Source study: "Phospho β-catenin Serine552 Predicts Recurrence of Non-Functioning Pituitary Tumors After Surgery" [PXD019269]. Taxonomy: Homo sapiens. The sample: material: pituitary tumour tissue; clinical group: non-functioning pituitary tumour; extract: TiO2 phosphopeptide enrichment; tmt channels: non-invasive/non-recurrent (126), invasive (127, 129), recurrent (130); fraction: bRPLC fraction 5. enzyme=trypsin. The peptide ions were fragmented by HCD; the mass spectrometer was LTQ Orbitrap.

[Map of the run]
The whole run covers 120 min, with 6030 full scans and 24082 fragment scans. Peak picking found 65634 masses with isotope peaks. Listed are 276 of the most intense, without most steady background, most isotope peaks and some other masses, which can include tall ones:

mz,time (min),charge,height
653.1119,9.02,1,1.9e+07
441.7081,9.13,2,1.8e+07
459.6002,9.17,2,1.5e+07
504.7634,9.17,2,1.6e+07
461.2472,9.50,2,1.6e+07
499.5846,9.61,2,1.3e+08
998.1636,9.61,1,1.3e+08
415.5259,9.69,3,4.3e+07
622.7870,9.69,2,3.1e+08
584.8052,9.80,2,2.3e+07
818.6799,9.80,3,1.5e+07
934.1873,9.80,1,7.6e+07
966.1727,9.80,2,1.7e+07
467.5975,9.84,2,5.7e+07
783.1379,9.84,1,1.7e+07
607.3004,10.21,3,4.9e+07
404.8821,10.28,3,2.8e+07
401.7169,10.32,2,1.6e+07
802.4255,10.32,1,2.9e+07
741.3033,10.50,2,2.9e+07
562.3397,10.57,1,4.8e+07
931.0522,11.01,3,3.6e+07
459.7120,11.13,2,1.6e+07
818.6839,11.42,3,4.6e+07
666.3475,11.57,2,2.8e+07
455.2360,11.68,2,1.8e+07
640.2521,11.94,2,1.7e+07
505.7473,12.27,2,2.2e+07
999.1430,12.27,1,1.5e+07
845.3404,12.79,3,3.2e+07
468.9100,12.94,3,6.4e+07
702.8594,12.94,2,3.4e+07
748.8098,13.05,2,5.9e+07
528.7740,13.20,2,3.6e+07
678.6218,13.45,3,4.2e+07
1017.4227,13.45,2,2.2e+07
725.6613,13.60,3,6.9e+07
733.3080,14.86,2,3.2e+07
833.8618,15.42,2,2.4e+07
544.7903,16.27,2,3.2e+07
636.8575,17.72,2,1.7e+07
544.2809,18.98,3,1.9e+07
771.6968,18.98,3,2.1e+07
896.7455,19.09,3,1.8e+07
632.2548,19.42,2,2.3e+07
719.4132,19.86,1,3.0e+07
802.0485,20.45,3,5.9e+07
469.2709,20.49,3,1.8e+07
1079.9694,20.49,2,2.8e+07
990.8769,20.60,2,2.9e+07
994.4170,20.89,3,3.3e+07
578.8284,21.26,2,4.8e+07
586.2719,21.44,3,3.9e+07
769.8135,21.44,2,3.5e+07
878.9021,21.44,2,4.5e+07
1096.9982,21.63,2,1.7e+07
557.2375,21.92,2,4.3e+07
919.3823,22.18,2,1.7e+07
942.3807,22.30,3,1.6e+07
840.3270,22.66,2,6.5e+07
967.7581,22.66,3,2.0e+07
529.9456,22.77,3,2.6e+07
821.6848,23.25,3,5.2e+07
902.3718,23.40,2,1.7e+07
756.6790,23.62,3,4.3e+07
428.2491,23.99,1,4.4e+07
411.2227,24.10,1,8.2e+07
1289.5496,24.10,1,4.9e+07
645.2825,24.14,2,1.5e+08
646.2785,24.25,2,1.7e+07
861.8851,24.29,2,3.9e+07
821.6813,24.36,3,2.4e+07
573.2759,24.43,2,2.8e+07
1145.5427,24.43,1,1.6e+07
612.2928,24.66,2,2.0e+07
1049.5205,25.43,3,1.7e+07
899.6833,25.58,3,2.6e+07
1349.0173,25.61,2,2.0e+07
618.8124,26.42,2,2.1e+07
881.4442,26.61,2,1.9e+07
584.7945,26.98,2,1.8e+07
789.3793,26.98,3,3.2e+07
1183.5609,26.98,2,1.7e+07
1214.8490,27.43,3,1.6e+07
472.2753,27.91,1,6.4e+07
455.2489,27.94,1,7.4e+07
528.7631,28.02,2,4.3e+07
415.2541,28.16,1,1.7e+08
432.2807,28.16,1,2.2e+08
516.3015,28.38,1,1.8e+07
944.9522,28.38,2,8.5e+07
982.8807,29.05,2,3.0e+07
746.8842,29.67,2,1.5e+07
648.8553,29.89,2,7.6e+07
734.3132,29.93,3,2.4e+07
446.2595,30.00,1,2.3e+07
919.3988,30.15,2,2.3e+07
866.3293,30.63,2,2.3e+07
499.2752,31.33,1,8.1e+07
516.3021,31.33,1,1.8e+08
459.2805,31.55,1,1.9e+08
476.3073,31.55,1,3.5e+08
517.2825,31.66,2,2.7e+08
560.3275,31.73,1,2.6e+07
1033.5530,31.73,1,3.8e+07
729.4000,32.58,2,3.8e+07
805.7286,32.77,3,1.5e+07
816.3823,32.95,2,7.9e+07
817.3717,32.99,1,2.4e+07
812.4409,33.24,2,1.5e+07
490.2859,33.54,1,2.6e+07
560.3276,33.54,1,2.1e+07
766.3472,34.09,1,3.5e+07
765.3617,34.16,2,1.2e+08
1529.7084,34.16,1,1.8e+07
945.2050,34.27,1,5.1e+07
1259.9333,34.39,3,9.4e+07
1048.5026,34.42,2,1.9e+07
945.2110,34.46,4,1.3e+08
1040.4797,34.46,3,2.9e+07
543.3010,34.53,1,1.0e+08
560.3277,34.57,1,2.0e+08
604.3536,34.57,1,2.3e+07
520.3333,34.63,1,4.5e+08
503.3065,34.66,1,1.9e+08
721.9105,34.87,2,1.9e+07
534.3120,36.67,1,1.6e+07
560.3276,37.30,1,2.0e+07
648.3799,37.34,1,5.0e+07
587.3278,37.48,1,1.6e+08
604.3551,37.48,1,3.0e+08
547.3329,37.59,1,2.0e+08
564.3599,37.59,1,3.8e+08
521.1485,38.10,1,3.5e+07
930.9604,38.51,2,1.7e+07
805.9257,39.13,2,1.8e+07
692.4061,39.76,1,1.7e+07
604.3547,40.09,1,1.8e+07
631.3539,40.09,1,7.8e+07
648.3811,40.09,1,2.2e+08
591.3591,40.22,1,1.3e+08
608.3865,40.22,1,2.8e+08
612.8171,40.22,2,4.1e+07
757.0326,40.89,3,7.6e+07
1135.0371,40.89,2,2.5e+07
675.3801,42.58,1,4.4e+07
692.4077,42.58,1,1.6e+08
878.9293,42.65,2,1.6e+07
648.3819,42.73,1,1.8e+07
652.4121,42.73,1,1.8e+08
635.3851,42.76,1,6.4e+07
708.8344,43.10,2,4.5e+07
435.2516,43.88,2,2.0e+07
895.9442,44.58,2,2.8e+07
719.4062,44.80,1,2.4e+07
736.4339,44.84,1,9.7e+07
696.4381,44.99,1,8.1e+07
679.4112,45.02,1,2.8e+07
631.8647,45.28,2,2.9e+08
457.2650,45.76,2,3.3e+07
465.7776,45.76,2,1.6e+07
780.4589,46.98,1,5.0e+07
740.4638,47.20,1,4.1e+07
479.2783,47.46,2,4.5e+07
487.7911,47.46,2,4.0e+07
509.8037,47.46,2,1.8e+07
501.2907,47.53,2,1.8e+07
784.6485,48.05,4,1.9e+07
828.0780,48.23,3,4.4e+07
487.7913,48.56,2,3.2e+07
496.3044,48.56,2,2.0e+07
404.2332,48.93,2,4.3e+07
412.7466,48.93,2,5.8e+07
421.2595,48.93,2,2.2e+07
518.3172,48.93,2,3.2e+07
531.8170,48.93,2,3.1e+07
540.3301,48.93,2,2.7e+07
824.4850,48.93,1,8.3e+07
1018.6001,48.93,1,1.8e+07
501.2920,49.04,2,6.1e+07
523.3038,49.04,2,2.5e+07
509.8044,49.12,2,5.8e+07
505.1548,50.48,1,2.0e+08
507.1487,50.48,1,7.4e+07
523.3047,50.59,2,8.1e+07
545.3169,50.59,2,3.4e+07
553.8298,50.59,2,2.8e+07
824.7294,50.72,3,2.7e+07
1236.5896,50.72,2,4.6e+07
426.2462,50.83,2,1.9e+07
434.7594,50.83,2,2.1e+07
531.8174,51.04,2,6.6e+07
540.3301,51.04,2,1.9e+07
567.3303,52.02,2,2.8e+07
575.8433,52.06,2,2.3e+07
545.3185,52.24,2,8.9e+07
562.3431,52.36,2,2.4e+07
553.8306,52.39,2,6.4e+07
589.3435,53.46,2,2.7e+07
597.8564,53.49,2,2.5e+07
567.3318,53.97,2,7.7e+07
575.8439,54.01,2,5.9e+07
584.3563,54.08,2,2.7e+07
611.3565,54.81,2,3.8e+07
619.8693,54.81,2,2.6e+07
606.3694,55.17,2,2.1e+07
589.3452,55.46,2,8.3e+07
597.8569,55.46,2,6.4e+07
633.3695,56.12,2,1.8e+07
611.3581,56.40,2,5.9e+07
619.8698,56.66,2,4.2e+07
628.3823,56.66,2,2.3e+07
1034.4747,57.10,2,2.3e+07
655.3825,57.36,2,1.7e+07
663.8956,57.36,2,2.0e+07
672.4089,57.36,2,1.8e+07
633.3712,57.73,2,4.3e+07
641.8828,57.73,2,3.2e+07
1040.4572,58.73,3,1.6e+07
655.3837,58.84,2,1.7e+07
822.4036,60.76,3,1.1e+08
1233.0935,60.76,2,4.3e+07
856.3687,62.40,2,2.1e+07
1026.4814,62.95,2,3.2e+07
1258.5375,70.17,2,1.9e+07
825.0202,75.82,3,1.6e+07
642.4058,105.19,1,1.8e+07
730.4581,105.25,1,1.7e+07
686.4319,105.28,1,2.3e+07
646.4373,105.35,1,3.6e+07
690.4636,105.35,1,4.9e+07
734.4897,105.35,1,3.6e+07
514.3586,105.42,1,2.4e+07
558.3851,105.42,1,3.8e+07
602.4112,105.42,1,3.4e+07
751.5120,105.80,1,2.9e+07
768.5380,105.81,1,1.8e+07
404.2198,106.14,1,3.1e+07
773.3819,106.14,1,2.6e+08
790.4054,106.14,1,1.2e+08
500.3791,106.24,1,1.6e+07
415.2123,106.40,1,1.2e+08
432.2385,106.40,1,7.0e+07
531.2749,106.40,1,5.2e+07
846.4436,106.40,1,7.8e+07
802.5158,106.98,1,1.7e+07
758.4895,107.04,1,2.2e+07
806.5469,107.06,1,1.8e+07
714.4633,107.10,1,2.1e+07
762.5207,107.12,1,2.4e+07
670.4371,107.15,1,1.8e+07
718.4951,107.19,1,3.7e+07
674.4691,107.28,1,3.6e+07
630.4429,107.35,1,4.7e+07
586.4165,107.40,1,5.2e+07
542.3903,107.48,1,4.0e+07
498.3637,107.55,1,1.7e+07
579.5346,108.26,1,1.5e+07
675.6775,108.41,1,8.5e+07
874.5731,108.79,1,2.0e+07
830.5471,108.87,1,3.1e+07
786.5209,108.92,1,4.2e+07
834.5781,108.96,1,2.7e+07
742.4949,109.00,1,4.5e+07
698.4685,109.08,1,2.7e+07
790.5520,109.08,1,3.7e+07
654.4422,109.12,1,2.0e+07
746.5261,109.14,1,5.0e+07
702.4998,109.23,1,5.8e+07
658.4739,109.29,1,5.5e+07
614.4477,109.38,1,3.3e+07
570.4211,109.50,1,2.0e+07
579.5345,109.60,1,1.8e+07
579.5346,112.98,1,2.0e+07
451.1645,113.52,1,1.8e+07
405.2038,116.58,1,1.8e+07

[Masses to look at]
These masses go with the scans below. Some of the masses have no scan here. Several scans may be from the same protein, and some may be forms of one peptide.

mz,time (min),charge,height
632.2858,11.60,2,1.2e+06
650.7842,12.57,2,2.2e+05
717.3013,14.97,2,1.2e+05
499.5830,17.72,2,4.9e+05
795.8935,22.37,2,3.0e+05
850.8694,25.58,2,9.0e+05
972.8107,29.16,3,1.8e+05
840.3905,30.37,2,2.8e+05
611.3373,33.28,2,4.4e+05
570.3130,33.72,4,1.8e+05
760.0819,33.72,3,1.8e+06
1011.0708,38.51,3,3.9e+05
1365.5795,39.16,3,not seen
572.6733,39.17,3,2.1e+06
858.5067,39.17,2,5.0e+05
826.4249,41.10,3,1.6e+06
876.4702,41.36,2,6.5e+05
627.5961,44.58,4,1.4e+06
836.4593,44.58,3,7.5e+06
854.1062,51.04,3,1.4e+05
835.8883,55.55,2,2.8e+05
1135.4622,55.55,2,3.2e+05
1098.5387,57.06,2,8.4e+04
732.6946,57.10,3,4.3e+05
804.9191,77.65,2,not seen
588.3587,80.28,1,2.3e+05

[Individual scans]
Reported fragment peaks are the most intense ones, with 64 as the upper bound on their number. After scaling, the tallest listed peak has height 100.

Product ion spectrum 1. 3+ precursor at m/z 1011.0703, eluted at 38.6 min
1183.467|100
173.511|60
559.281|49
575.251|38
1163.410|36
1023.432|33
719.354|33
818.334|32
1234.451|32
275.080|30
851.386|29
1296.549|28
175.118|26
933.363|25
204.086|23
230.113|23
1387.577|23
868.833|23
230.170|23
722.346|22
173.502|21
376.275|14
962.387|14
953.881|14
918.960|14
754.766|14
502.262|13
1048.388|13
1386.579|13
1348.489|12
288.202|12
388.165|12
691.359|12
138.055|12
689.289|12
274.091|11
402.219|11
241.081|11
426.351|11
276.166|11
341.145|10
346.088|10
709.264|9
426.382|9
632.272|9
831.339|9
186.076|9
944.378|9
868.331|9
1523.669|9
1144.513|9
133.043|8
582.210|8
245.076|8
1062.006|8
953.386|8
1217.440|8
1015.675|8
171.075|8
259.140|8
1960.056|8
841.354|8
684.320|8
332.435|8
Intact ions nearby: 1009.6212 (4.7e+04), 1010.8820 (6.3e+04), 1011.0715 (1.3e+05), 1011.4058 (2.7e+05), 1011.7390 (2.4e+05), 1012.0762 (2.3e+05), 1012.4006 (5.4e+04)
Explained peaks: y1 +R 175.118 | y2 +T 276.166 | y4 +PE 502.262 | y5 +G 559.281 | y6 +Y 722.346 | y7 +E 851.386 | y9 +GD 1023.432 | y10 +C[Carbamidomethyl] 1183.467 | y11 +I 1296.549 | y13 +NL 1523.669 | b3 +[TMT6plex]-DDD 575.251 | b4 +G 632.272 | b5 +G 689.289 | b6 +E 818.334 | b7 +D 933.363 | b8 +D 1048.388 | b9 +D 1163.410 | b10 +A 1234.451 | b11 +N 1348.489 | y2-17 259.140 | internal ED 245.076 | internal NC[Carbamidomethyl] 275.080 | internal DDD 346.088 | internal C[Carbamidomethyl]NL 388.165 | Imm-C(cam) 133.043 | cleaved tag 230.170
Peptide call: [TMT6plex]-DDDGGEDDDANC[Carbamidomethyl]NLIC[Carbamidomethyl]GDEYGPETR (0.99)

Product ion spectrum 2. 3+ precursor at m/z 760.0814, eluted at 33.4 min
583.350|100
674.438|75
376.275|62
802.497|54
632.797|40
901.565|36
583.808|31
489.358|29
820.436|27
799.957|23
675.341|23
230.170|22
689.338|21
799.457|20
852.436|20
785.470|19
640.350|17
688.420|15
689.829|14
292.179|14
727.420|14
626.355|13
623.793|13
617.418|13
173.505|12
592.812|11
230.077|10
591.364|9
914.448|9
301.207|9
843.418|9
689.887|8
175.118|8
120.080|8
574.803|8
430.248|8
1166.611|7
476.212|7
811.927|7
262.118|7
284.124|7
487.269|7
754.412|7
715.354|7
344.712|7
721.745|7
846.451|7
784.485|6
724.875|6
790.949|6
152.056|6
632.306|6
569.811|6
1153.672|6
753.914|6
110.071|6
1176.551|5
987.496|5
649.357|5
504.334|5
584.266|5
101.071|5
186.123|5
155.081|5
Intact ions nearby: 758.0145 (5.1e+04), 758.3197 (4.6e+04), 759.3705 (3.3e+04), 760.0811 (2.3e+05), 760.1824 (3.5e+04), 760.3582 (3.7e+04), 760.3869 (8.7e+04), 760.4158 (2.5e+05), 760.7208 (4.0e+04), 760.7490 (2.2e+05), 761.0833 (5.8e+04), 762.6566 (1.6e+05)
Explained peaks: y1 +K[TMT6plex] 376.275 | y2 +I 489.358 | y3 +Q 617.418 | y4 +G 674.438 | y5 +Q 802.497 | y6 +V 901.565 | y13^2+ 799.457 | b1 +[TMT6plex]-A 301.207 | b10^2+ 632.797 | b11^2+ +I 689.338 | y5-17 785.470 | y13-17^2+ 790.949 | b4-98 583.350 | b4-98^2+ 292.179 | b10-98 1166.611 | b10-98^2+ 583.808 | b10-18^2+ 623.793 | b11-98^2+ 640.350 | b12-98^2+ 689.887 | b13-98^2+ 753.914 | b15-98^2+ 846.451 | parent-98^3+ 727.420 | parent-17^3+ 754.412 | internal PPTSSN 584.266 | Imm-Q 101.071 | cleaved tag 230.170 | y13^2+ iso1 799.957
Peptide call: [TMT6plex]-ARGS[Phospho]PPTSSNIVQGQIK[TMT6plex] (0.98)

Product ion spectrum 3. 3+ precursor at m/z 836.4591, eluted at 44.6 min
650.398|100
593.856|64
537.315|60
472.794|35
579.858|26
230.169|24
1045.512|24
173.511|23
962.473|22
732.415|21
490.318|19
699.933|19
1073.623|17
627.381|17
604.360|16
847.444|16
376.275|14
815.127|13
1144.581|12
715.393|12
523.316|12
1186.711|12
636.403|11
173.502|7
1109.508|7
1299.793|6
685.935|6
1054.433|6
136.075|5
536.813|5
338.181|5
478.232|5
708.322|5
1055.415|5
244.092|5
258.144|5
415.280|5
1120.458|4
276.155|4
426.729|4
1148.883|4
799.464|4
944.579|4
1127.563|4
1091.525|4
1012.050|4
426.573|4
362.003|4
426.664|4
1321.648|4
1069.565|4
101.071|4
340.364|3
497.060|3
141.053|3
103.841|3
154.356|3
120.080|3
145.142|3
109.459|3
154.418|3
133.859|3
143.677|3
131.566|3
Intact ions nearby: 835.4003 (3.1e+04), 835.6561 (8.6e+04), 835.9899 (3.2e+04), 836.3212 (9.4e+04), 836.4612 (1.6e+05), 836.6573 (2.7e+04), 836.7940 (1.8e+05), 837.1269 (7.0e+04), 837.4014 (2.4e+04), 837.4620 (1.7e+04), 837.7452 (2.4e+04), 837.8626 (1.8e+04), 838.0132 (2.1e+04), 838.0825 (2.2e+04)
Explained peaks: y1 +K[TMT6plex] 376.275 | y2 +N 490.318 | y3 +N 604.360 | y4 +Q 732.415 | y5 +D 847.444 | y6 +D 962.473 | y7 +M[Oxidation] 1109.508 | y9 +LV 1321.648 | b3^2+ +[TMT6plex]-K[TMT6plex]LE 415.280 | b4 +D 944.579 | b4^2+ 472.794 | b5 +E 1073.623 | b5^2+ 537.315 | b6 +I 1186.711 | b6^2+ 593.856 | b7 +L 1299.793 | b7^2+ 650.398 | b8^2+ +V 699.933 | y4-17 715.393 | y7-64 1045.512 | y8-64 1144.581 | parent-64^3+ 815.127 | internal DQ 244.092 | Imm-Q 101.071 | cleaved tag 230.169
Peptide call: [TMT6plex]-K[TMT6plex]LEDEILVM[Oxidation]DDQNNK[TMT6plex] (0.99)

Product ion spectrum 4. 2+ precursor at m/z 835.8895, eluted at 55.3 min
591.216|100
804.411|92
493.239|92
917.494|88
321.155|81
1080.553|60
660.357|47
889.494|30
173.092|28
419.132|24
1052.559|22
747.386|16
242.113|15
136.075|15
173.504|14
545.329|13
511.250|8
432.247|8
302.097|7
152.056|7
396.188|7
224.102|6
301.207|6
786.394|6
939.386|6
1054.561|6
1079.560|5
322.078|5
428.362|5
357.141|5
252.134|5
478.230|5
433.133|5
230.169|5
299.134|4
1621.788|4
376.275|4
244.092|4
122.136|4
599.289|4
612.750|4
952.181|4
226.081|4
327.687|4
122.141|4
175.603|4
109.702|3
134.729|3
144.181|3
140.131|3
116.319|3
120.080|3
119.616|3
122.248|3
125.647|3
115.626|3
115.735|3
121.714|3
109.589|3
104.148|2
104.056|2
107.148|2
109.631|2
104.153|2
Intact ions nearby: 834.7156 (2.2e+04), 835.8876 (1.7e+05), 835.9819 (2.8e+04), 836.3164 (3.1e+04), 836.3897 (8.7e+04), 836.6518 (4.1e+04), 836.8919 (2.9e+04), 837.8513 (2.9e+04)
Explained peaks: y2 +PG 173.092 | y6 591.216 | b1 +[TMT6plex]-A 301.207 | b2 +M 432.247 | b3 +L 545.329 | b4 +D 660.357 | b5 +S 747.386 | b6 +G 804.411 | b7 +I 917.494 | b8 +Y 1080.553 | y3-98 242.113 | y3-18 322.078 | y4-98 299.134 | y5-98 396.188 | y6-98 493.239 | b6-18 786.394 | a7 889.494 | a8 1052.559 | internal PPG 252.134 | internal PPGS[Phospho] 419.132 | Imm-Y 136.075 | cleaved tag 230.169
Peptide call: [TMT6plex]-AMLDSGIYPPGS[Phospho]PG (0.99)

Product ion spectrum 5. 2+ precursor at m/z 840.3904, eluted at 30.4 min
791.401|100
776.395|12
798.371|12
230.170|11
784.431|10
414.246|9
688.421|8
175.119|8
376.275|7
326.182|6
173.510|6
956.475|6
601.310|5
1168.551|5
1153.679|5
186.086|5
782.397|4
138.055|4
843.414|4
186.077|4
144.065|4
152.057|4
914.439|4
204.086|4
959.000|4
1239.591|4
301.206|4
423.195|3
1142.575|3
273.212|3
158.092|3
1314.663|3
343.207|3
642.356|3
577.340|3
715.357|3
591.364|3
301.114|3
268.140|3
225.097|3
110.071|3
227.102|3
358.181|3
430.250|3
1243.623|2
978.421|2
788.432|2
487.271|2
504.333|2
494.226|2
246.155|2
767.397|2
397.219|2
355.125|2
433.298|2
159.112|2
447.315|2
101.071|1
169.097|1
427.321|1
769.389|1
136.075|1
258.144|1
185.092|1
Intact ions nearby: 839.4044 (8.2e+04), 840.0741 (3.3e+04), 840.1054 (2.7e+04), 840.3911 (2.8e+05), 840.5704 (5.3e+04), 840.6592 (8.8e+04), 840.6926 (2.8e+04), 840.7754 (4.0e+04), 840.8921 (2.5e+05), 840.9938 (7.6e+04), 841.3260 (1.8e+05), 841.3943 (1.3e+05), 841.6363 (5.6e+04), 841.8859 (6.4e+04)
Explained peaks: y1 +R 175.119 | y2 +A 246.155 | y3 +P 343.207 | y4 +A 414.246 | y7 +QLE 784.431 | y9 +GD 956.475 | y11 +SV 1142.575 | y12 +T 1243.623 | y13 +A 1314.663 | y1-17 158.092 | y3-17 326.182 | y4-17 397.219 | y7-17 767.397 | b2-98 268.140 | b8-98 798.371 | b11-98 1168.551 | b12-98 1239.591 | parent-98^2+ 791.401 | internal AP 169.097 | internal GDQ 301.114 | Imm-Q 101.071
Peptide call: [Acetyl]-S[Phospho]RATSVGDQLEAPAR (0.99)

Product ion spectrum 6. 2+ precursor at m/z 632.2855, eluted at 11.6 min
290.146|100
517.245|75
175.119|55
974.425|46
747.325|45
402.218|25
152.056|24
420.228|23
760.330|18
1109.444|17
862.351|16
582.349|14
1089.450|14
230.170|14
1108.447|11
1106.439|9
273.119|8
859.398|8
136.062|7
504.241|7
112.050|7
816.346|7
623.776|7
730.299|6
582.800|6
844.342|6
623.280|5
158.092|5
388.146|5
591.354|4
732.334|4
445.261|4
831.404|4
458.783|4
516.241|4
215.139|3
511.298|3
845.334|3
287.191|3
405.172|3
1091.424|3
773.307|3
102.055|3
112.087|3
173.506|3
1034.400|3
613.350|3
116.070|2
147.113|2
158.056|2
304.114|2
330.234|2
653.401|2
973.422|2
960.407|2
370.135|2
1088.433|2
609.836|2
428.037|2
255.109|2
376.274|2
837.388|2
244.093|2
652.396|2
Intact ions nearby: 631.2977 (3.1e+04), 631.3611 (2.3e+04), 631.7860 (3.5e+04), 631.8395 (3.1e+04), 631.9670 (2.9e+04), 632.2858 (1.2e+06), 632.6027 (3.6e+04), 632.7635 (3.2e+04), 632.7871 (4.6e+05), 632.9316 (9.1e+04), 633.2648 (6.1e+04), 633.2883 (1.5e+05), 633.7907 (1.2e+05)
Explained peaks: y1 +R 175.119 | y2 +D 290.146 | y3 +D 405.172 | y4 +V 504.241 | y6 +NE 747.325 | y7 +N[Deamidated] 862.351 | b1 +[TMT6plex]-G 287.191 | b2 +D 402.218 | b3 +N[Deamidated] 517.245 | b5 +NE 760.330 | b6 +V 859.398 | b7 +D 974.425 | b8 +D 1089.450 | y1-17 158.092 | y2-17 273.119 | y3-17 388.146 | y6-17 730.299 | y7-18 844.342 | y7-17 845.334 | a5 732.334 | a6 831.404 | parent-18^2+ 623.280 | parent-17^2+ 623.776 | internal NE 244.093 | Imm-E 102.055 | Imm-R-17 112.087 | cleaved tag 230.170
Peptide call: [TMT6plex]-GDN[Deamidated]NEVDDR (0.99)

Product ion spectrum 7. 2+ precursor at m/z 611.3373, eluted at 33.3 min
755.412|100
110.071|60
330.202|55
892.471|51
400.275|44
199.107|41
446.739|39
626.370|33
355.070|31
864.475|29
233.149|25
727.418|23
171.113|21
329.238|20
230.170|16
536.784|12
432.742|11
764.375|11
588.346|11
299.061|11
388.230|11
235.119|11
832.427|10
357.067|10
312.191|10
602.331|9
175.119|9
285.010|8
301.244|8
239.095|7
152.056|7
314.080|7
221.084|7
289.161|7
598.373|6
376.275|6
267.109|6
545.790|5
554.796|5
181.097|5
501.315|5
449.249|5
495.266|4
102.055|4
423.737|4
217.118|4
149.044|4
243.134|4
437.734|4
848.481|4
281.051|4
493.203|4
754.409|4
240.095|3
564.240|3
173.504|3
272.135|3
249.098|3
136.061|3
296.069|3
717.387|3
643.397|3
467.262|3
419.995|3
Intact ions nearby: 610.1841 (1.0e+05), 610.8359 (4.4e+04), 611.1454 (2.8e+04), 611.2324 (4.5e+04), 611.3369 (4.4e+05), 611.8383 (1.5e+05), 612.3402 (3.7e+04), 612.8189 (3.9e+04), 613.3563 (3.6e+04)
Explained peaks: y2 +TL 233.149 | y3 +P 330.202 | y4 +H 467.262 | b1 +[TMT6plex]-V 329.238 | b2 +A 400.275 | b4 +PE 626.370 | b5 +E 755.412 | b6 +H 892.471 | b6^2+ 446.739 | b7^2+ +P 495.266 | b8^2+ +T 545.790 | y3-18 312.191 | y4-18 449.249 | b6-18^2+ 437.734 | b8-18^2+ 536.784 | a1 301.244 | a4 598.373 | a5 727.418 | a6 864.475 | parent-18^2+ 602.331 | internal PT-28 171.113 | internal PT-18 181.097 | internal PT 199.107 | internal HP 235.119 | internal EH-18 249.098 | internal EH 267.109 | internal PEEH 493.203 | Imm-E 102.055 | Imm-H 110.071 | cleaved tag 230.170
Peptide call: [TMT6plex]-VAPEEHPTL (0.99)

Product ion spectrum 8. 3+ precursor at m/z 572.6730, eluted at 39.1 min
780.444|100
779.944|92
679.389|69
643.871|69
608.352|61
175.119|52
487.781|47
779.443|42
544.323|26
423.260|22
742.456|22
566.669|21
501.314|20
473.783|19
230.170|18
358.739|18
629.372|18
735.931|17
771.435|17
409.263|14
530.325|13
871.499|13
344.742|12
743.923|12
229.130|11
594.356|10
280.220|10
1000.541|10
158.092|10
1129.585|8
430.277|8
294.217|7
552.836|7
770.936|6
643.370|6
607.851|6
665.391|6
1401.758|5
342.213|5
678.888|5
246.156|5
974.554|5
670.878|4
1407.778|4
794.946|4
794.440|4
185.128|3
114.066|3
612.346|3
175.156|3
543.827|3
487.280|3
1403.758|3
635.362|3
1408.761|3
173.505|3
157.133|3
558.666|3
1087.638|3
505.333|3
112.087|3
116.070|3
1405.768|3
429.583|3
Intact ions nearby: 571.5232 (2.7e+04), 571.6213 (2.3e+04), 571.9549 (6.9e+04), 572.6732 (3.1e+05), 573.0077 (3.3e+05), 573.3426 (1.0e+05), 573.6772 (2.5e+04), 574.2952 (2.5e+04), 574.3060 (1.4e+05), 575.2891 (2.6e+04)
Explained peaks: y1 +R 175.119 | y2 +A 246.156 | y4 +AL 430.277 | y5 +A 501.314 | y6 +Q 629.372 | y7 +L 742.456 | y8 +E 871.499 | y9 +E 1000.541 | y10 +E 1129.585 | b1^2+ +[TMT6plex]-K[TMT6plex] 294.217 | b2^2+ +E 358.739 | b3^2+ +E 423.260 | b4 +E 974.554 | b4^2+ 487.781 | b5 +L 1087.638 | b5^2+ 544.323 | b6^2+ +Q 608.352 | b7^2+ +A 643.871 | b8^2+ +A 679.389 | b9^2+ +L 735.931 | y1-17 158.092 | y2-17 229.130 | y3-17 342.213 | y6-17 612.346 | b7-17^2+ 635.362 | b8-17^2+ 670.878 | parent-18^3+ 566.669 | internal AL-28 157.133 | internal AL 185.128 | Imm-R-17 112.087 | cleaved tag 230.170
Peptide call: [TMT6plex]-K[TMT6plex]EEELQAALAR (0.99)

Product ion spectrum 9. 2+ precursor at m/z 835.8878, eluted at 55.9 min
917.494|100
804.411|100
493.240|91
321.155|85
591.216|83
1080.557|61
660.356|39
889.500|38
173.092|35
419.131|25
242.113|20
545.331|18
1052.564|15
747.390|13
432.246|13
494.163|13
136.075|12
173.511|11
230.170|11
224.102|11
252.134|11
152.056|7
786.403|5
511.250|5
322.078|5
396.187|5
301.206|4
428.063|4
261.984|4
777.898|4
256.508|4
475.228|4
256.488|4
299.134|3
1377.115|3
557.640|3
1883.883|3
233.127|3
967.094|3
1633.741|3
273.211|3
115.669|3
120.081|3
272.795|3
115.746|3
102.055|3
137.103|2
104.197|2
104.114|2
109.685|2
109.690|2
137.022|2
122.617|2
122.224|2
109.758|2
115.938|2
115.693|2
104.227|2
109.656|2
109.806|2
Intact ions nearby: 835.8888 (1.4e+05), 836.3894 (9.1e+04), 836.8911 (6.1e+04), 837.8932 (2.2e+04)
Same precursor as scan 4. The peaks in common include that scan's b3, b4, b5, b6, b7, b8, y2 and y6.
Explained peaks: y2 +PG 173.092 | y5 +PGS[Phospho] 494.163 | y6 +P 591.216 | b1 +[TMT6plex]-A 301.206 | b2 +M 432.246 | b3 +L 545.331 | b4 +D 660.356 | b5 +S 747.390 | b6 +G 804.411 | b7 +I 917.494 | b8 +Y 1080.557 | y3-98 242.113 | y3-18 322.078 | y4-98 299.134 | y5-98 396.187 | y6-98 493.240 | b6-18 786.403 | a1 273.211 | a7 889.500 | a8 1052.564 | internal PPG 252.134 | internal PPGS[Phospho] 419.131 | Imm-Y 136.075 | cleaved tag 230.170
Peptide call: [TMT6plex]-AMLDSGIYPPGS[Phospho]PG (0.99)

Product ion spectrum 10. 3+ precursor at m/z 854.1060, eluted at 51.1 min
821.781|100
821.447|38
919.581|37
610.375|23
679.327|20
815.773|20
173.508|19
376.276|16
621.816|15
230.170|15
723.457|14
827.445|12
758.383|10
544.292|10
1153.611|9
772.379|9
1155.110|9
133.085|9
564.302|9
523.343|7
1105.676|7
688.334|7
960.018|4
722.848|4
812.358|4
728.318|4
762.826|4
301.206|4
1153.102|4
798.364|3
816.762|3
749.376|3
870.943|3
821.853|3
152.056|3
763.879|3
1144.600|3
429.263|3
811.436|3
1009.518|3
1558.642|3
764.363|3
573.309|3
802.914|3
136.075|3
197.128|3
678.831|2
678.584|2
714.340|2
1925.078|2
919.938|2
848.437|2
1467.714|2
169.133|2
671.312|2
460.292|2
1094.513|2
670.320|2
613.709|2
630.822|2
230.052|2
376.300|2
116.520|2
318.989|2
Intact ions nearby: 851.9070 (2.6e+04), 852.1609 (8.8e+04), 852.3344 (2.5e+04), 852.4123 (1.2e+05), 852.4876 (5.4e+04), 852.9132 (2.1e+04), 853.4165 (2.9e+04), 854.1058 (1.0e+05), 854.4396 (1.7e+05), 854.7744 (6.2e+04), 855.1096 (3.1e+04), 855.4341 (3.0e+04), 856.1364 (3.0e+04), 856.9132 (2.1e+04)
Explained peaks: y1 +K[TMT6plex] 376.276 | y2 +F 523.343 | y3 +S 610.375 | y4 +I 723.457 | y6 +PV 919.581 | y6^2+ 460.292 | y8 +SV 1105.676 | b1 +[TMT6plex]-A 301.206 | b2 +Q 429.263 | b3 +D 544.292 | b11^2+ 728.318 | y16-98^2+ 960.018 | b6-98 827.445 | b9-98^2+ 564.302 | b10-98^2+ 621.816 | b11-98^2+ 679.327 | b12-98^2+ 722.848 | b12-18^2+ 762.826 | b13-98^2+ 772.379 | b13-18^2+ 812.358 | parent-98^3+ 821.447 | parent-17^3+ 848.437 | internal VP-28 169.133 | internal VP 197.128 | cleaved tag 230.170 | parent-98^3+ iso1 821.781
Peptide call: [TMT6plex]-AQDTIS[Phospho]RGSDDSVPVISFK[TMT6plex] (0.50); [TMT6plex]-AQDTISRGS[Phospho]DDSVPVISFK[TMT6plex] (0.30); [TMT6plex]-AQDT[Phospho]ISRGSDDSVPVISFK[TMT6plex] (0.20)
The doubt is over which residue is modified.

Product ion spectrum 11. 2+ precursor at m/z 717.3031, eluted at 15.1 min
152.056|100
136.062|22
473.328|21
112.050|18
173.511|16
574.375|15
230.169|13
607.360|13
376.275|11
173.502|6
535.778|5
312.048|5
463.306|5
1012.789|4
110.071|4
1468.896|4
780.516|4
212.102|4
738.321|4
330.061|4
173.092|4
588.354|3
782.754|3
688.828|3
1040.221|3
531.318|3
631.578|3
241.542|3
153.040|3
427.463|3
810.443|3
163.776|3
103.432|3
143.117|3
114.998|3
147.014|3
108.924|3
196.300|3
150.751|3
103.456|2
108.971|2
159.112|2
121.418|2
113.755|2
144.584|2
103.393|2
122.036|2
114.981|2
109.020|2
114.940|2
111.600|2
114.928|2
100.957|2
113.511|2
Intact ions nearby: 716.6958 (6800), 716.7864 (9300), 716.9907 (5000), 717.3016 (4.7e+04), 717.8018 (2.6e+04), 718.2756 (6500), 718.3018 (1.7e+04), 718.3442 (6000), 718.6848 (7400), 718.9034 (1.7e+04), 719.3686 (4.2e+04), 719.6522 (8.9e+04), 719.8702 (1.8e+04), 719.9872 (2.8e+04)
Explained peaks: nothing assigned
Peptide call: none found

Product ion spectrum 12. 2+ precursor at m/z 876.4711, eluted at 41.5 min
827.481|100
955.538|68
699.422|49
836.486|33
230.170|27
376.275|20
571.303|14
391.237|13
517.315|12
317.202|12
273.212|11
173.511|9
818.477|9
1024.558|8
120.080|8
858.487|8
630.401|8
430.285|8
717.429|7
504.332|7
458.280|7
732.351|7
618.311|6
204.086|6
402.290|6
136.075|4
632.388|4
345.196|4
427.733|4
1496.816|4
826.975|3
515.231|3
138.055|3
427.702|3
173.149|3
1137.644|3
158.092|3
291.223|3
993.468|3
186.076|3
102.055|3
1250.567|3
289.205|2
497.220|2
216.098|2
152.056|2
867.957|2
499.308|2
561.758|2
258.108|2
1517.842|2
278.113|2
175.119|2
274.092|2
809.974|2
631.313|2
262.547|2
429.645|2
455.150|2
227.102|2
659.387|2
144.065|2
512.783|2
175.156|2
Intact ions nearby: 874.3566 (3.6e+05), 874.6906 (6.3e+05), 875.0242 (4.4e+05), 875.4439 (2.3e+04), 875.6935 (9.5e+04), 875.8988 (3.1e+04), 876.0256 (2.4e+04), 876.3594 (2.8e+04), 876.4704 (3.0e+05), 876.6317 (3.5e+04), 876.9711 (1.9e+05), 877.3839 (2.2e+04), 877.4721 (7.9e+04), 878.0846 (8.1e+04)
Explained peaks: y1 +K[TMT6plex] 376.275 | y2 +Q 504.332 | y3 +Q 632.388 | y5 +PE 858.487 | y6 +P 955.538 | y8^2+ +LS[Phospho] 618.311 | b1 +[TMT6plex]-S 317.202 | b2 +I 430.285 | b3 +S 517.315 | b4 +L 630.401 | y7-98 1024.558 | y7-98^2+ 512.783 | y8-98 1137.644 | b3-18 499.308 | b5-98 699.422 | a1 289.205 | a2 402.290 | parent-98^2+ 827.481 | parent-17^2+ 867.957 | internal PE 227.102 | internal EQ 258.108 | Imm-E 102.055 | cleaved tag 230.170
Peptide call: [TMT6plex]-SISLS[Phospho]PPEQQK[TMT6plex] (0.99)

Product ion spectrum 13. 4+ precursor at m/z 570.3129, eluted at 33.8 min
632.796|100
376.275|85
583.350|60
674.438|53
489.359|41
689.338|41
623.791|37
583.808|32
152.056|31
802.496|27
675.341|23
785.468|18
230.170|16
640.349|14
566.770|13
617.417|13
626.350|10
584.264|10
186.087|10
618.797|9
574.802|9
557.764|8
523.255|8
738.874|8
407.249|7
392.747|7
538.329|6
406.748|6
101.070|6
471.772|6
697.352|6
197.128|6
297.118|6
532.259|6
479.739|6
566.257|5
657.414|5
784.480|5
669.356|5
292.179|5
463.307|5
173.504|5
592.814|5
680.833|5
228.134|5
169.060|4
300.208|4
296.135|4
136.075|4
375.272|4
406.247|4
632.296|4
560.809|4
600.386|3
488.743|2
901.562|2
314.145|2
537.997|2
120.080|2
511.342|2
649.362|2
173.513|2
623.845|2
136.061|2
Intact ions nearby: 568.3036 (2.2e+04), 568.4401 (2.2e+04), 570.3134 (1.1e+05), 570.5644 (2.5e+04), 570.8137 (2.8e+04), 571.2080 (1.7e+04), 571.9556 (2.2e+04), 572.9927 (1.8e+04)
The same neutral mass as scan 2, in a different charge state and at about the same time. Shared peaks include scan 2's b10^2+, b11^2+, y1, y2, y3, y4, y5 and y6.
Explained peaks: y1 +K[TMT6plex] 376.275 | y2 +I 489.359 | y3 +Q 617.417 | y4 +G 674.438 | y5 +Q 802.496 | y6 +V 901.562 | b7^2+ 488.743 | b8^2+ +S 532.259 | b10^2+ +SN 632.796 | b11^2+ +I 689.338 | b12^2+ +V 738.874 | y3-17 600.386 | y4-17 657.414 | y5-17 785.468 | b4-98 583.350 | b4-98^2+ 292.179 | b7-18^2+ 479.739 | b8-18^2+ 523.255 | b9-18^2+ 566.770 | b10-98^2+ 583.808 | b10-18^2+ 623.791 | b11-98^2+ 640.349 | internal QG 186.087 | internal NI 228.134 | internal QGQ 314.145 | internal PPTSSN 584.264 | Imm-Q 101.070 | cleaved tag 230.170
Peptide call: [TMT6plex]-ARGS[Phospho]PPTSSNIVQGQIK[TMT6plex] (0.98)

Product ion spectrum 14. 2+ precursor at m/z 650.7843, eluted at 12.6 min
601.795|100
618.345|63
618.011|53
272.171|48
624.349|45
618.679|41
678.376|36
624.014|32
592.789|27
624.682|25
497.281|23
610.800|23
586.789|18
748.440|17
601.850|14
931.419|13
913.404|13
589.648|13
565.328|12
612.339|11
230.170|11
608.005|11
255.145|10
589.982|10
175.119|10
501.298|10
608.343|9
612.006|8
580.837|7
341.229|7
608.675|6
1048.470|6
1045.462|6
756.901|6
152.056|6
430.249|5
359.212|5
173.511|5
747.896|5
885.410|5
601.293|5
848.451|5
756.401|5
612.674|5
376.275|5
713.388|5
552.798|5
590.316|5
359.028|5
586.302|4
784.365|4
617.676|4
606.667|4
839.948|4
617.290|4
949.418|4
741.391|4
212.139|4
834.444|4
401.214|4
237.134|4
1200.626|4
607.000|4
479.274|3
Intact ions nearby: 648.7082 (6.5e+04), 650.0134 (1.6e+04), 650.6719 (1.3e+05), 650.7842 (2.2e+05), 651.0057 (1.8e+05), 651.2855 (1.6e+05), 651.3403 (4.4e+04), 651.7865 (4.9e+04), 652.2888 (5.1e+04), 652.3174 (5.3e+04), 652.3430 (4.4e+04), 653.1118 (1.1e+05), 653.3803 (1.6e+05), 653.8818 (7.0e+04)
Explained peaks: y1 +R 175.119 | y2 +P 272.171 | y3 +E 401.214 | y5 +SE 617.290 | b1 +[TMT6plex]-E 359.212 | b2 +A 430.249 | y2-17 255.145 | b4-98 586.302 | b7-98 931.419 | parent-98^2+ 601.795 | cleaved tag 230.170
Peptide call: [TMT6plex]-EAS[Phospho]SSEEPR (0.65); [TMT6plex]-EASS[Phospho]SEEPR (0.30)
The doubt is over which residue is modified.

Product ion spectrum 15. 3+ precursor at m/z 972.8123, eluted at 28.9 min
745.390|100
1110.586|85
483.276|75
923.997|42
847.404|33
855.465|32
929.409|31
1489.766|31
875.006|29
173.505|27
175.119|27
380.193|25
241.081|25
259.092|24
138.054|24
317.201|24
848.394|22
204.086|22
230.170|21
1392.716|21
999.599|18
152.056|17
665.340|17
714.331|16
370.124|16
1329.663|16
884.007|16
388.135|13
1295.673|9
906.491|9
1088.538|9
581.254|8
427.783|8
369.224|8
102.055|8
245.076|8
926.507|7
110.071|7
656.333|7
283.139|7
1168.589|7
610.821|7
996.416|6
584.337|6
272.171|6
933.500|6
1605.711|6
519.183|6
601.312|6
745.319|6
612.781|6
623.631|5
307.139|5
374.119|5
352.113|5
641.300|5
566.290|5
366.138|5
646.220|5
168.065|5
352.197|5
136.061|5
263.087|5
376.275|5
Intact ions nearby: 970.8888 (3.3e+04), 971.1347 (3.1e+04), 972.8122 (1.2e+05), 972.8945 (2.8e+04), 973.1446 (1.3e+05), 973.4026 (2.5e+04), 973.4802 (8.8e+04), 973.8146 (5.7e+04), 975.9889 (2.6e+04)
Explained peaks: y1 +R 175.119 | y2 +P 272.171 | y8 855.465 | y9 +A 926.507 | y11 +PS 1110.586 | y13 +GQ 1295.673 | y14 +P 1392.716 | y15 +P 1489.766 | y15^2+ 745.390 | y23^2+ 1168.589 | b1 +[TMT6plex]-S 317.201 | b3 +PS[Phospho] 581.254 | b11^2+ 714.331 | y12-18^2+ 610.821 | b3-98 483.276 | b7-98 906.491 | b9-18^2+ 612.781 | b10-98^2+ 601.312 | b10-18^2+ 641.300 | b11-98 1329.663 | b11-98^2+ 665.340 | internal GQP 283.139 | internal GQPP 380.193 | Imm-H 110.071 | cleaved tag 230.170
Peptide call: [TMT6plex]-SPS[Phospho]PPTQHTGQPPGQPSAPSQLSAPR (0.90)

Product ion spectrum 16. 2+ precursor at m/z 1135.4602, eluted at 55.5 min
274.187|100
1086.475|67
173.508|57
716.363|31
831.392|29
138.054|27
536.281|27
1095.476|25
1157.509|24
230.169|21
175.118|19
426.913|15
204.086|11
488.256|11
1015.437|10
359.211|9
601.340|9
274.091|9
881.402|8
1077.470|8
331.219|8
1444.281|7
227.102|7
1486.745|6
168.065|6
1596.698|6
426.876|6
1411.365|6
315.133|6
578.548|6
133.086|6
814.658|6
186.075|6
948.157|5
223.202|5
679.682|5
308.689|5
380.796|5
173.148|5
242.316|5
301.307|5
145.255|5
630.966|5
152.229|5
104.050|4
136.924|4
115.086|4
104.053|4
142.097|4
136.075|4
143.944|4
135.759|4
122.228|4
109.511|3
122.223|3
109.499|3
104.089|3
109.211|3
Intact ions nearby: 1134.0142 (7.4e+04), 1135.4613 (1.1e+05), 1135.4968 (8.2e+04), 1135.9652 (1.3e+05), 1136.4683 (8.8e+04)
Explained peaks: y1 +R 175.118 | y2 +V 274.187 | y4 +FD 536.281 | y7 +TED 881.402 | y9 +FE 1157.509 | b1 +[TMT6plex]-E 359.211 | b2 +E 488.256 | b3 +L 601.340 | b4 +D 716.363 | b5 +D 831.392 | b7-98 1015.437 | a1 331.219 | parent-98^2+ 1086.475 | cleaved tag 230.169
Peptide call: [TMT6plex]-EELDDS[Phospho]DFETEDFDVR (0.99)

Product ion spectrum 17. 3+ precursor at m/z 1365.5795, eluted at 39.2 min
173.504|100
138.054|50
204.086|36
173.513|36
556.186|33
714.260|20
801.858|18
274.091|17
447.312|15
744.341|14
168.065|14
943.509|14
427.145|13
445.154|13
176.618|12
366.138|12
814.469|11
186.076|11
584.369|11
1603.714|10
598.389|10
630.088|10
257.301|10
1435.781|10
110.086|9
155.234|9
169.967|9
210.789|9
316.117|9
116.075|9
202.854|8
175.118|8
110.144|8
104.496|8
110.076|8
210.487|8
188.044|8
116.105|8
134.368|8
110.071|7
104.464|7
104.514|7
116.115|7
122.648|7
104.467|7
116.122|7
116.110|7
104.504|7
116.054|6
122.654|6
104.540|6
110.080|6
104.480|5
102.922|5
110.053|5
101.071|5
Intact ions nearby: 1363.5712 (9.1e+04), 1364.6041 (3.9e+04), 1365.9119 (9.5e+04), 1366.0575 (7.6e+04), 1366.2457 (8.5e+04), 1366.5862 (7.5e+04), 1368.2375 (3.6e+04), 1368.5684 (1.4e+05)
Explained peaks: y2 +AK[TMT6plex] 447.312 | y3 +H 584.369 | y5 +TE 814.469 | y6 +E 943.509 | y11^2+ 744.341 | y12^2+ +D 801.858 | b4 445.154 | b4-18 427.145 | b5-18 556.186 | b7-18 714.260 | Imm-Q 101.071 | Imm-H 110.071
Peptide call: [Acetyl]-AEDSESAASQQSLELDDQDTC[Carbamidomethyl]GIDGDNEEETEHAK[TMT6plex] (0.60)

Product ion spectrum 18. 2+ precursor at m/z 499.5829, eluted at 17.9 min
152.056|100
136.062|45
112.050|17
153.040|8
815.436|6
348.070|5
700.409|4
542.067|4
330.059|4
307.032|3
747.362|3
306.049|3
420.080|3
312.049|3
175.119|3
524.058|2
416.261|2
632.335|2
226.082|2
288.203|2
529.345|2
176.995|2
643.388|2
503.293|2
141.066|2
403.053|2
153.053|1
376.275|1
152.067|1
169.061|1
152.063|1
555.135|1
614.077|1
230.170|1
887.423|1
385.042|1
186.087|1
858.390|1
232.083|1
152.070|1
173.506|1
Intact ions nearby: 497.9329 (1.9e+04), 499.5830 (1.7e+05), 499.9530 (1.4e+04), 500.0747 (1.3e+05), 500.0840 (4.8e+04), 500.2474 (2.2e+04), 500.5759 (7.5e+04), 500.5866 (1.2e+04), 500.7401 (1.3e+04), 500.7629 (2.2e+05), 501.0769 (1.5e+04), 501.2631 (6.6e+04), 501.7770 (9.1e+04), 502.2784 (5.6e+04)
Explained peaks: nothing assigned
Peptide call: unassigned

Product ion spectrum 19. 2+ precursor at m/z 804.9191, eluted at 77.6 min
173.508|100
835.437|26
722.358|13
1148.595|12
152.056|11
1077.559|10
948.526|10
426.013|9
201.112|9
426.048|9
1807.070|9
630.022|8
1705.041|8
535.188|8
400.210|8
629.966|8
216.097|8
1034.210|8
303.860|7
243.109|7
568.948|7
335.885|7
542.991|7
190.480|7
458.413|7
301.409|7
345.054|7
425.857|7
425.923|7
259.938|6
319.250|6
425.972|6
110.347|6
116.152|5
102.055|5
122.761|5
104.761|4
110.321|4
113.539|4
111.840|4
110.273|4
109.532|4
Explained peaks: b4 722.358 | b5 +I 835.437 | b6 +L 948.526 | b7 +E 1077.559 | b8 +A 1148.595 | y2-18 243.109 | Imm-E 102.055
Peptide call: [TMT6plex]-FESEILEAISQN (0.85)

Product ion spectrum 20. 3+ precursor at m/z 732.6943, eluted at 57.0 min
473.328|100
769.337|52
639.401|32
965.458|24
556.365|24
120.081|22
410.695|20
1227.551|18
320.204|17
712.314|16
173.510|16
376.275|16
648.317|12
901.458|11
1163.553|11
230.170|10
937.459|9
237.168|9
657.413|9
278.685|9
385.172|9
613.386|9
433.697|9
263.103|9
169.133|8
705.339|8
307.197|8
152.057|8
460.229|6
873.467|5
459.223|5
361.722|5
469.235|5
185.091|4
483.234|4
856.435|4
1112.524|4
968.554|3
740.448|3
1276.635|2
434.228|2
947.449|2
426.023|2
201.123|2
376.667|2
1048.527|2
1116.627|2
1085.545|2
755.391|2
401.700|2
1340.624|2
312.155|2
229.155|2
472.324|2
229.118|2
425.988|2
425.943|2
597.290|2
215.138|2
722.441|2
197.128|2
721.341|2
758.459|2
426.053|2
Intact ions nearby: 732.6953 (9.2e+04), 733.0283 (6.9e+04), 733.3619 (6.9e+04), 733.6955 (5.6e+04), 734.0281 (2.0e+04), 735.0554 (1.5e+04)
Explained peaks: y1 +K[TMT6plex] 376.275 | y2 +P 473.328 | y2^2+ 237.168 | y4 +TT[Phospho] 755.391 | y5 +T 856.435 | b2 +[TMT6plex]-GM[Oxidation] 434.228 | b3 +Y 597.290 | b4 +D 712.314 | b5 +G 769.337 | b7 +PV 965.458 | b8 +F 1112.524 | b9 +D 1227.551 | b10 +L 1340.624 | y3-98 556.365 | y3-98^2+ 278.685 | y4-98 657.413 | y5-98 758.459 | b4-64 648.317 | b5-64 705.339 | b7-64 901.458 | b7-18 947.449 | b8-64 1048.527 | b9-64 1163.553 | b10-64 1276.635 | a7 937.459 | internal PV-28 169.133 | internal PV 197.128 | internal DL-28 201.123 | internal LT 215.138 | internal DL 229.118 | internal FD 263.103 | internal PVFD 459.223 | Imm-F 120.081 | cleaved tag 230.170
Peptide call: [TMT6plex]-GM[Oxidation]YDGPVFDLTTT[Phospho]PK[TMT6plex] (0.99)

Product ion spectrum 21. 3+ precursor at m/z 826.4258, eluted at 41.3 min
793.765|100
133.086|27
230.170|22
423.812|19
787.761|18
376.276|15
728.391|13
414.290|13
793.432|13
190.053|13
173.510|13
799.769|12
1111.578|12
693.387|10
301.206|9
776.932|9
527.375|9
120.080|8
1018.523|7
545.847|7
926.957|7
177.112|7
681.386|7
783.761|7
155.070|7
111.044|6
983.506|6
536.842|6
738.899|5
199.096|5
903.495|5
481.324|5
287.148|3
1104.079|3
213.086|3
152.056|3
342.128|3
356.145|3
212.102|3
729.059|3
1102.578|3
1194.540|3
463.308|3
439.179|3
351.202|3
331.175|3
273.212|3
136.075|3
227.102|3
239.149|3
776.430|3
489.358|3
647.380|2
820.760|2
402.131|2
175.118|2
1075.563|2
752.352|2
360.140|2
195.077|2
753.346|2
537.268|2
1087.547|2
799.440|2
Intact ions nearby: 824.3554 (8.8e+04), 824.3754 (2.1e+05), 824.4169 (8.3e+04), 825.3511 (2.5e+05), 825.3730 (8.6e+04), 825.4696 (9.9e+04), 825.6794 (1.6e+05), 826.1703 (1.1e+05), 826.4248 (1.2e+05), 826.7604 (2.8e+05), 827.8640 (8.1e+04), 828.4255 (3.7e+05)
Explained peaks: y1 +K[TMT6plex] 376.276 | y2 +L 489.358 | y3^2+ +K[TMT6plex] 423.812 | y4^2+ +D 481.324 | y5^2+ +E 545.847 | b1 +[TMT6plex]-A 301.206 | b2 +I 414.290 | b3 +I 527.375 | b7 903.495 | b8 +D 1018.523 | y5-18^2+ 536.842 | y8-98^2+ 681.386 | y9-98^2+ 738.899 | y13-98^2+ 926.957 | y14-98^2+ 983.506 | b9-98 1087.547 | a1 273.212 | parent-98^3+ 793.765 | cleaved tag 230.170
Peptide call: [TMT6plex]-AIISSSDDS[Phospho]SDEDK[TMT6plex]LK[TMT6plex] (0.70); [TMT6plex]-AIISSSDDSS[Phospho]DEDK[TMT6plex]LK[TMT6plex] (0.30)
The doubt is over which residue is modified.

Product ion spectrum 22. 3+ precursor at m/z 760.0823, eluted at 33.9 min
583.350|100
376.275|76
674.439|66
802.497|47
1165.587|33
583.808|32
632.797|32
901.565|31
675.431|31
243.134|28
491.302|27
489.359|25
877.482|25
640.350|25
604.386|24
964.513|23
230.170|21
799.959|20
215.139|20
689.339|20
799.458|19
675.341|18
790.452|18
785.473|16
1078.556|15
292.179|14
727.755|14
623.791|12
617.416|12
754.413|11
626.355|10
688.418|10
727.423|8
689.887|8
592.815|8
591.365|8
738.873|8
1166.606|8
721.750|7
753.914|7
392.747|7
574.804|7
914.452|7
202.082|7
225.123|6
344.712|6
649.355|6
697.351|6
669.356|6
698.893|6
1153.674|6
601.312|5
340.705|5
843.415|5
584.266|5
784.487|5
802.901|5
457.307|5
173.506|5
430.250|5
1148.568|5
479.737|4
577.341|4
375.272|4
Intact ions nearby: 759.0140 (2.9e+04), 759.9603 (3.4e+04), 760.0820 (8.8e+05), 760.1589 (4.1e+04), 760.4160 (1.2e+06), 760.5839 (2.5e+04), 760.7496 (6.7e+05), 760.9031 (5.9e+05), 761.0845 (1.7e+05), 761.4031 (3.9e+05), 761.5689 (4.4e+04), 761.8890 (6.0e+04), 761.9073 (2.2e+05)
The same neutral mass as scan 13, in a different charge state and at about the same time. The peaks in common include scan 13's b11^2+, b12^2+, y1, y2, y3, y4, y5 and y6.
Explained peaks: y1 +K[TMT6plex] 376.275 | y2 +I 489.359 | y3 +Q 617.416 | y4 +G 674.439 | y5 +Q 802.497 | y6 +V 901.565 | y13^2+ 799.458 | b2 +[TMT6plex]-AR 457.307 | b10^2+ 632.797 | b11^2+ +I 689.339 | b12^2+ +V 738.873 | b13^2+ +Q 802.901 | y5-17 785.473 | y13-18^2+ 790.452 | b4-98 583.350 | b4-98^2+ 292.179 | b5-98^2+ 340.705 | b7-18^2+ 479.737 | b10-98 1166.606 | b10-98^2+ 583.808 | b10-18^2+ 623.791 | b11-98^2+ 640.350 | b12-98^2+ 689.887 | b13-98^2+ 753.914 | parent-98^3+ 727.423 | parent-17^3+ 754.413 | internal SN 202.082 | internal PPTSSN 584.266 | cleaved tag 230.170 | parent-98^3+ iso1 727.755 | y13^2+ iso1 799.959
Peptide call: [TMT6plex]-ARGS[Phospho]PPTSSNIVQGQIK[TMT6plex] (0.99)

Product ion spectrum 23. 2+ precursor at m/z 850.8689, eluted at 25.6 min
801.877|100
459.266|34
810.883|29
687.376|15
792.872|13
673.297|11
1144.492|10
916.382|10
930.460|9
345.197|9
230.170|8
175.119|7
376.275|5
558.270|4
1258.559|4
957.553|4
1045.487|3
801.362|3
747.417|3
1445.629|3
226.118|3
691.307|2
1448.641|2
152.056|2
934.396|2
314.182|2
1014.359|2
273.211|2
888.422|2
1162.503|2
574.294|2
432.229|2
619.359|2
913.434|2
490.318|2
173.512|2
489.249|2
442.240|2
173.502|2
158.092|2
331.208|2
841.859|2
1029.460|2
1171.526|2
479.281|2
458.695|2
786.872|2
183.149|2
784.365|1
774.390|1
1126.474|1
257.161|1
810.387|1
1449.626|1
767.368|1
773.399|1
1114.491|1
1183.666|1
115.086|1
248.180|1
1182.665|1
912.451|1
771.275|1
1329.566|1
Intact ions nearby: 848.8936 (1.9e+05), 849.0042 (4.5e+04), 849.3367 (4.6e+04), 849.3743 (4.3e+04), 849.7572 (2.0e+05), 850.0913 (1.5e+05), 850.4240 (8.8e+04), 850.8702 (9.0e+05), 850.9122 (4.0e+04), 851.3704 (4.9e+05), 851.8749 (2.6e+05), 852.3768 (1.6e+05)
Explained peaks: y1 +R 175.119 | y3 +GV 331.208 | y5 +GA 459.266 | y6 +D 574.294 | y7 +L 687.376 | y9 +QD 930.460 | y10 +D 1045.487 | b1 +[TMT6plex]-D 345.197 | b2 +S 432.229 | b3 +G 489.249 | b5 +S[Phospho]D 771.275 | b7 +QD 1014.359 | y1-17 158.092 | y2-17 257.161 | y3-17 314.182 | y5-17 442.240 | y9-18 912.451 | y9-17 913.434 | y12-98 1171.526 | y13-98 1258.559 | b4-98 558.270 | b5-98 673.297 | b6-98 801.362 | b7-98 916.382 | b8-98 1029.460 | b9-98 1144.492 | b12-98 1329.566 | parent-98^2+ 801.877 | parent-18^2+ 841.859 | cleaved tag 230.170
Peptide call: [TMT6plex]-DSGS[Phospho]DQDLDGAGVR (0.99)

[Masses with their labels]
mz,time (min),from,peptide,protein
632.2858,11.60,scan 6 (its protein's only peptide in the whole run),[TMT6plex]-GDN[Deamidated]NEVDDR,SEC11C (rests on one peptide)
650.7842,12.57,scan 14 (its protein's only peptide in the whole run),[TMT6plex]-EAS[Phospho]SSEEPR (site uncertain),NKTR (rests on one peptide)
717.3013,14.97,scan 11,unknown,-
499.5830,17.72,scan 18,unknown,-
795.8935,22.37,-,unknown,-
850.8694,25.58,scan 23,[TMT6plex]-DSGS[Phospho]DQDLDGAGVR,ZC3H18
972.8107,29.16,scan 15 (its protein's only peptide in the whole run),[TMT6plex]-SPS[Phospho]PPTQHTGQPPGQPSAPSQLSAPR,ARHGAP17 (rests on one peptide)
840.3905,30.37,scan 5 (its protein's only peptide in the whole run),[Acetyl]-S[Phospho]RATSVGDQLEAPAR,ATP8A2 (rests on one peptide)
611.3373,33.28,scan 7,[TMT6plex]-VAPEEHPTL,ACTA1 (or a close relative)
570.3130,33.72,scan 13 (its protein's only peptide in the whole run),[TMT6plex]-ARGS[Phospho]PPTSSNIVQGQIK[TMT6plex],WDR7 (rests on one peptide)
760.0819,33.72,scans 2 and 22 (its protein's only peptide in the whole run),[TMT6plex]-ARGS[Phospho]PPTSSNIVQGQIK[TMT6plex],WDR7 (rests on one peptide)
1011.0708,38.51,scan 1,[TMT6plex]-DDDGGEDDDANC[Carbamidomethyl]NLIC[Carbamidomethyl]GDEYGPETR,DHX9
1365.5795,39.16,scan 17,[Acetyl]-AEDSESAASQQSLELDDQDTC[Carbamidomethyl]GIDGDNEEETEHAK[TMT6plex] (uncertain),"NMT2, if the peptide is right"
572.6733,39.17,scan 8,[TMT6plex]-K[TMT6plex]EEELQAALAR,MYH11 (or a close relative)
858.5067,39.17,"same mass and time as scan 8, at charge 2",[TMT6plex]-K[TMT6plex]EEELQAALAR,MYH11 (or a close relative)
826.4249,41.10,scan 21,[TMT6plex]-AIISSSDDS[Phospho]SDEDK[TMT6plex]LK[TMT6plex] (site uncertain),CTR9
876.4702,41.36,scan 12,[TMT6plex]-SISLS[Phospho]PPEQQK[TMT6plex],ACAP2
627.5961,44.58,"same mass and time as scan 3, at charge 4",[TMT6plex]-K[TMT6plex]LEDEILVM[Oxidation]DDQNNK[TMT6plex],MYH11
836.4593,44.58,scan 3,[TMT6plex]-K[TMT6plex]LEDEILVM[Oxidation]DDQNNK[TMT6plex],MYH11
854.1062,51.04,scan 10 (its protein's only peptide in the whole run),[TMT6plex]-AQDTIS[Phospho]RGSDDSVPVISFK[TMT6plex] (site uncertain),RPS6KC1 (rests on one peptide)
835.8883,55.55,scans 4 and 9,[TMT6plex]-AMLDSGIYPPGS[Phospho]PG,SNAPIN
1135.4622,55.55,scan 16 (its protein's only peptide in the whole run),[TMT6plex]-EELDDS[Phospho]DFETEDFDVR,CTNNA1 (rests on one peptide)
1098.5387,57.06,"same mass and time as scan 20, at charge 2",[TMT6plex]-GM[Oxidation]YDGPVFDLTTT[Phospho]PK[TMT6plex],DPYSL3
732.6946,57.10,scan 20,[TMT6plex]-GM[Oxidation]YDGPVFDLTTT[Phospho]PK[TMT6plex],DPYSL3
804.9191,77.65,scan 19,[TMT6plex]-FESEILEAISQN,DHX9
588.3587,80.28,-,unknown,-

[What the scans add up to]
- Scans 1 and 19: 2 peptides of ATP-dependent RNA helicase A (DHX9, Q08211). These scans cover residues 393-404 and 597-621 of its 1270 residues.
- Scans 3 and 8: 2 peptides of Myosin-11 (MYH11, P35749). These scans cover residues 982-996 and 1088-1098 of its 1972 residues. 1 of the peptides could also come from a close relative.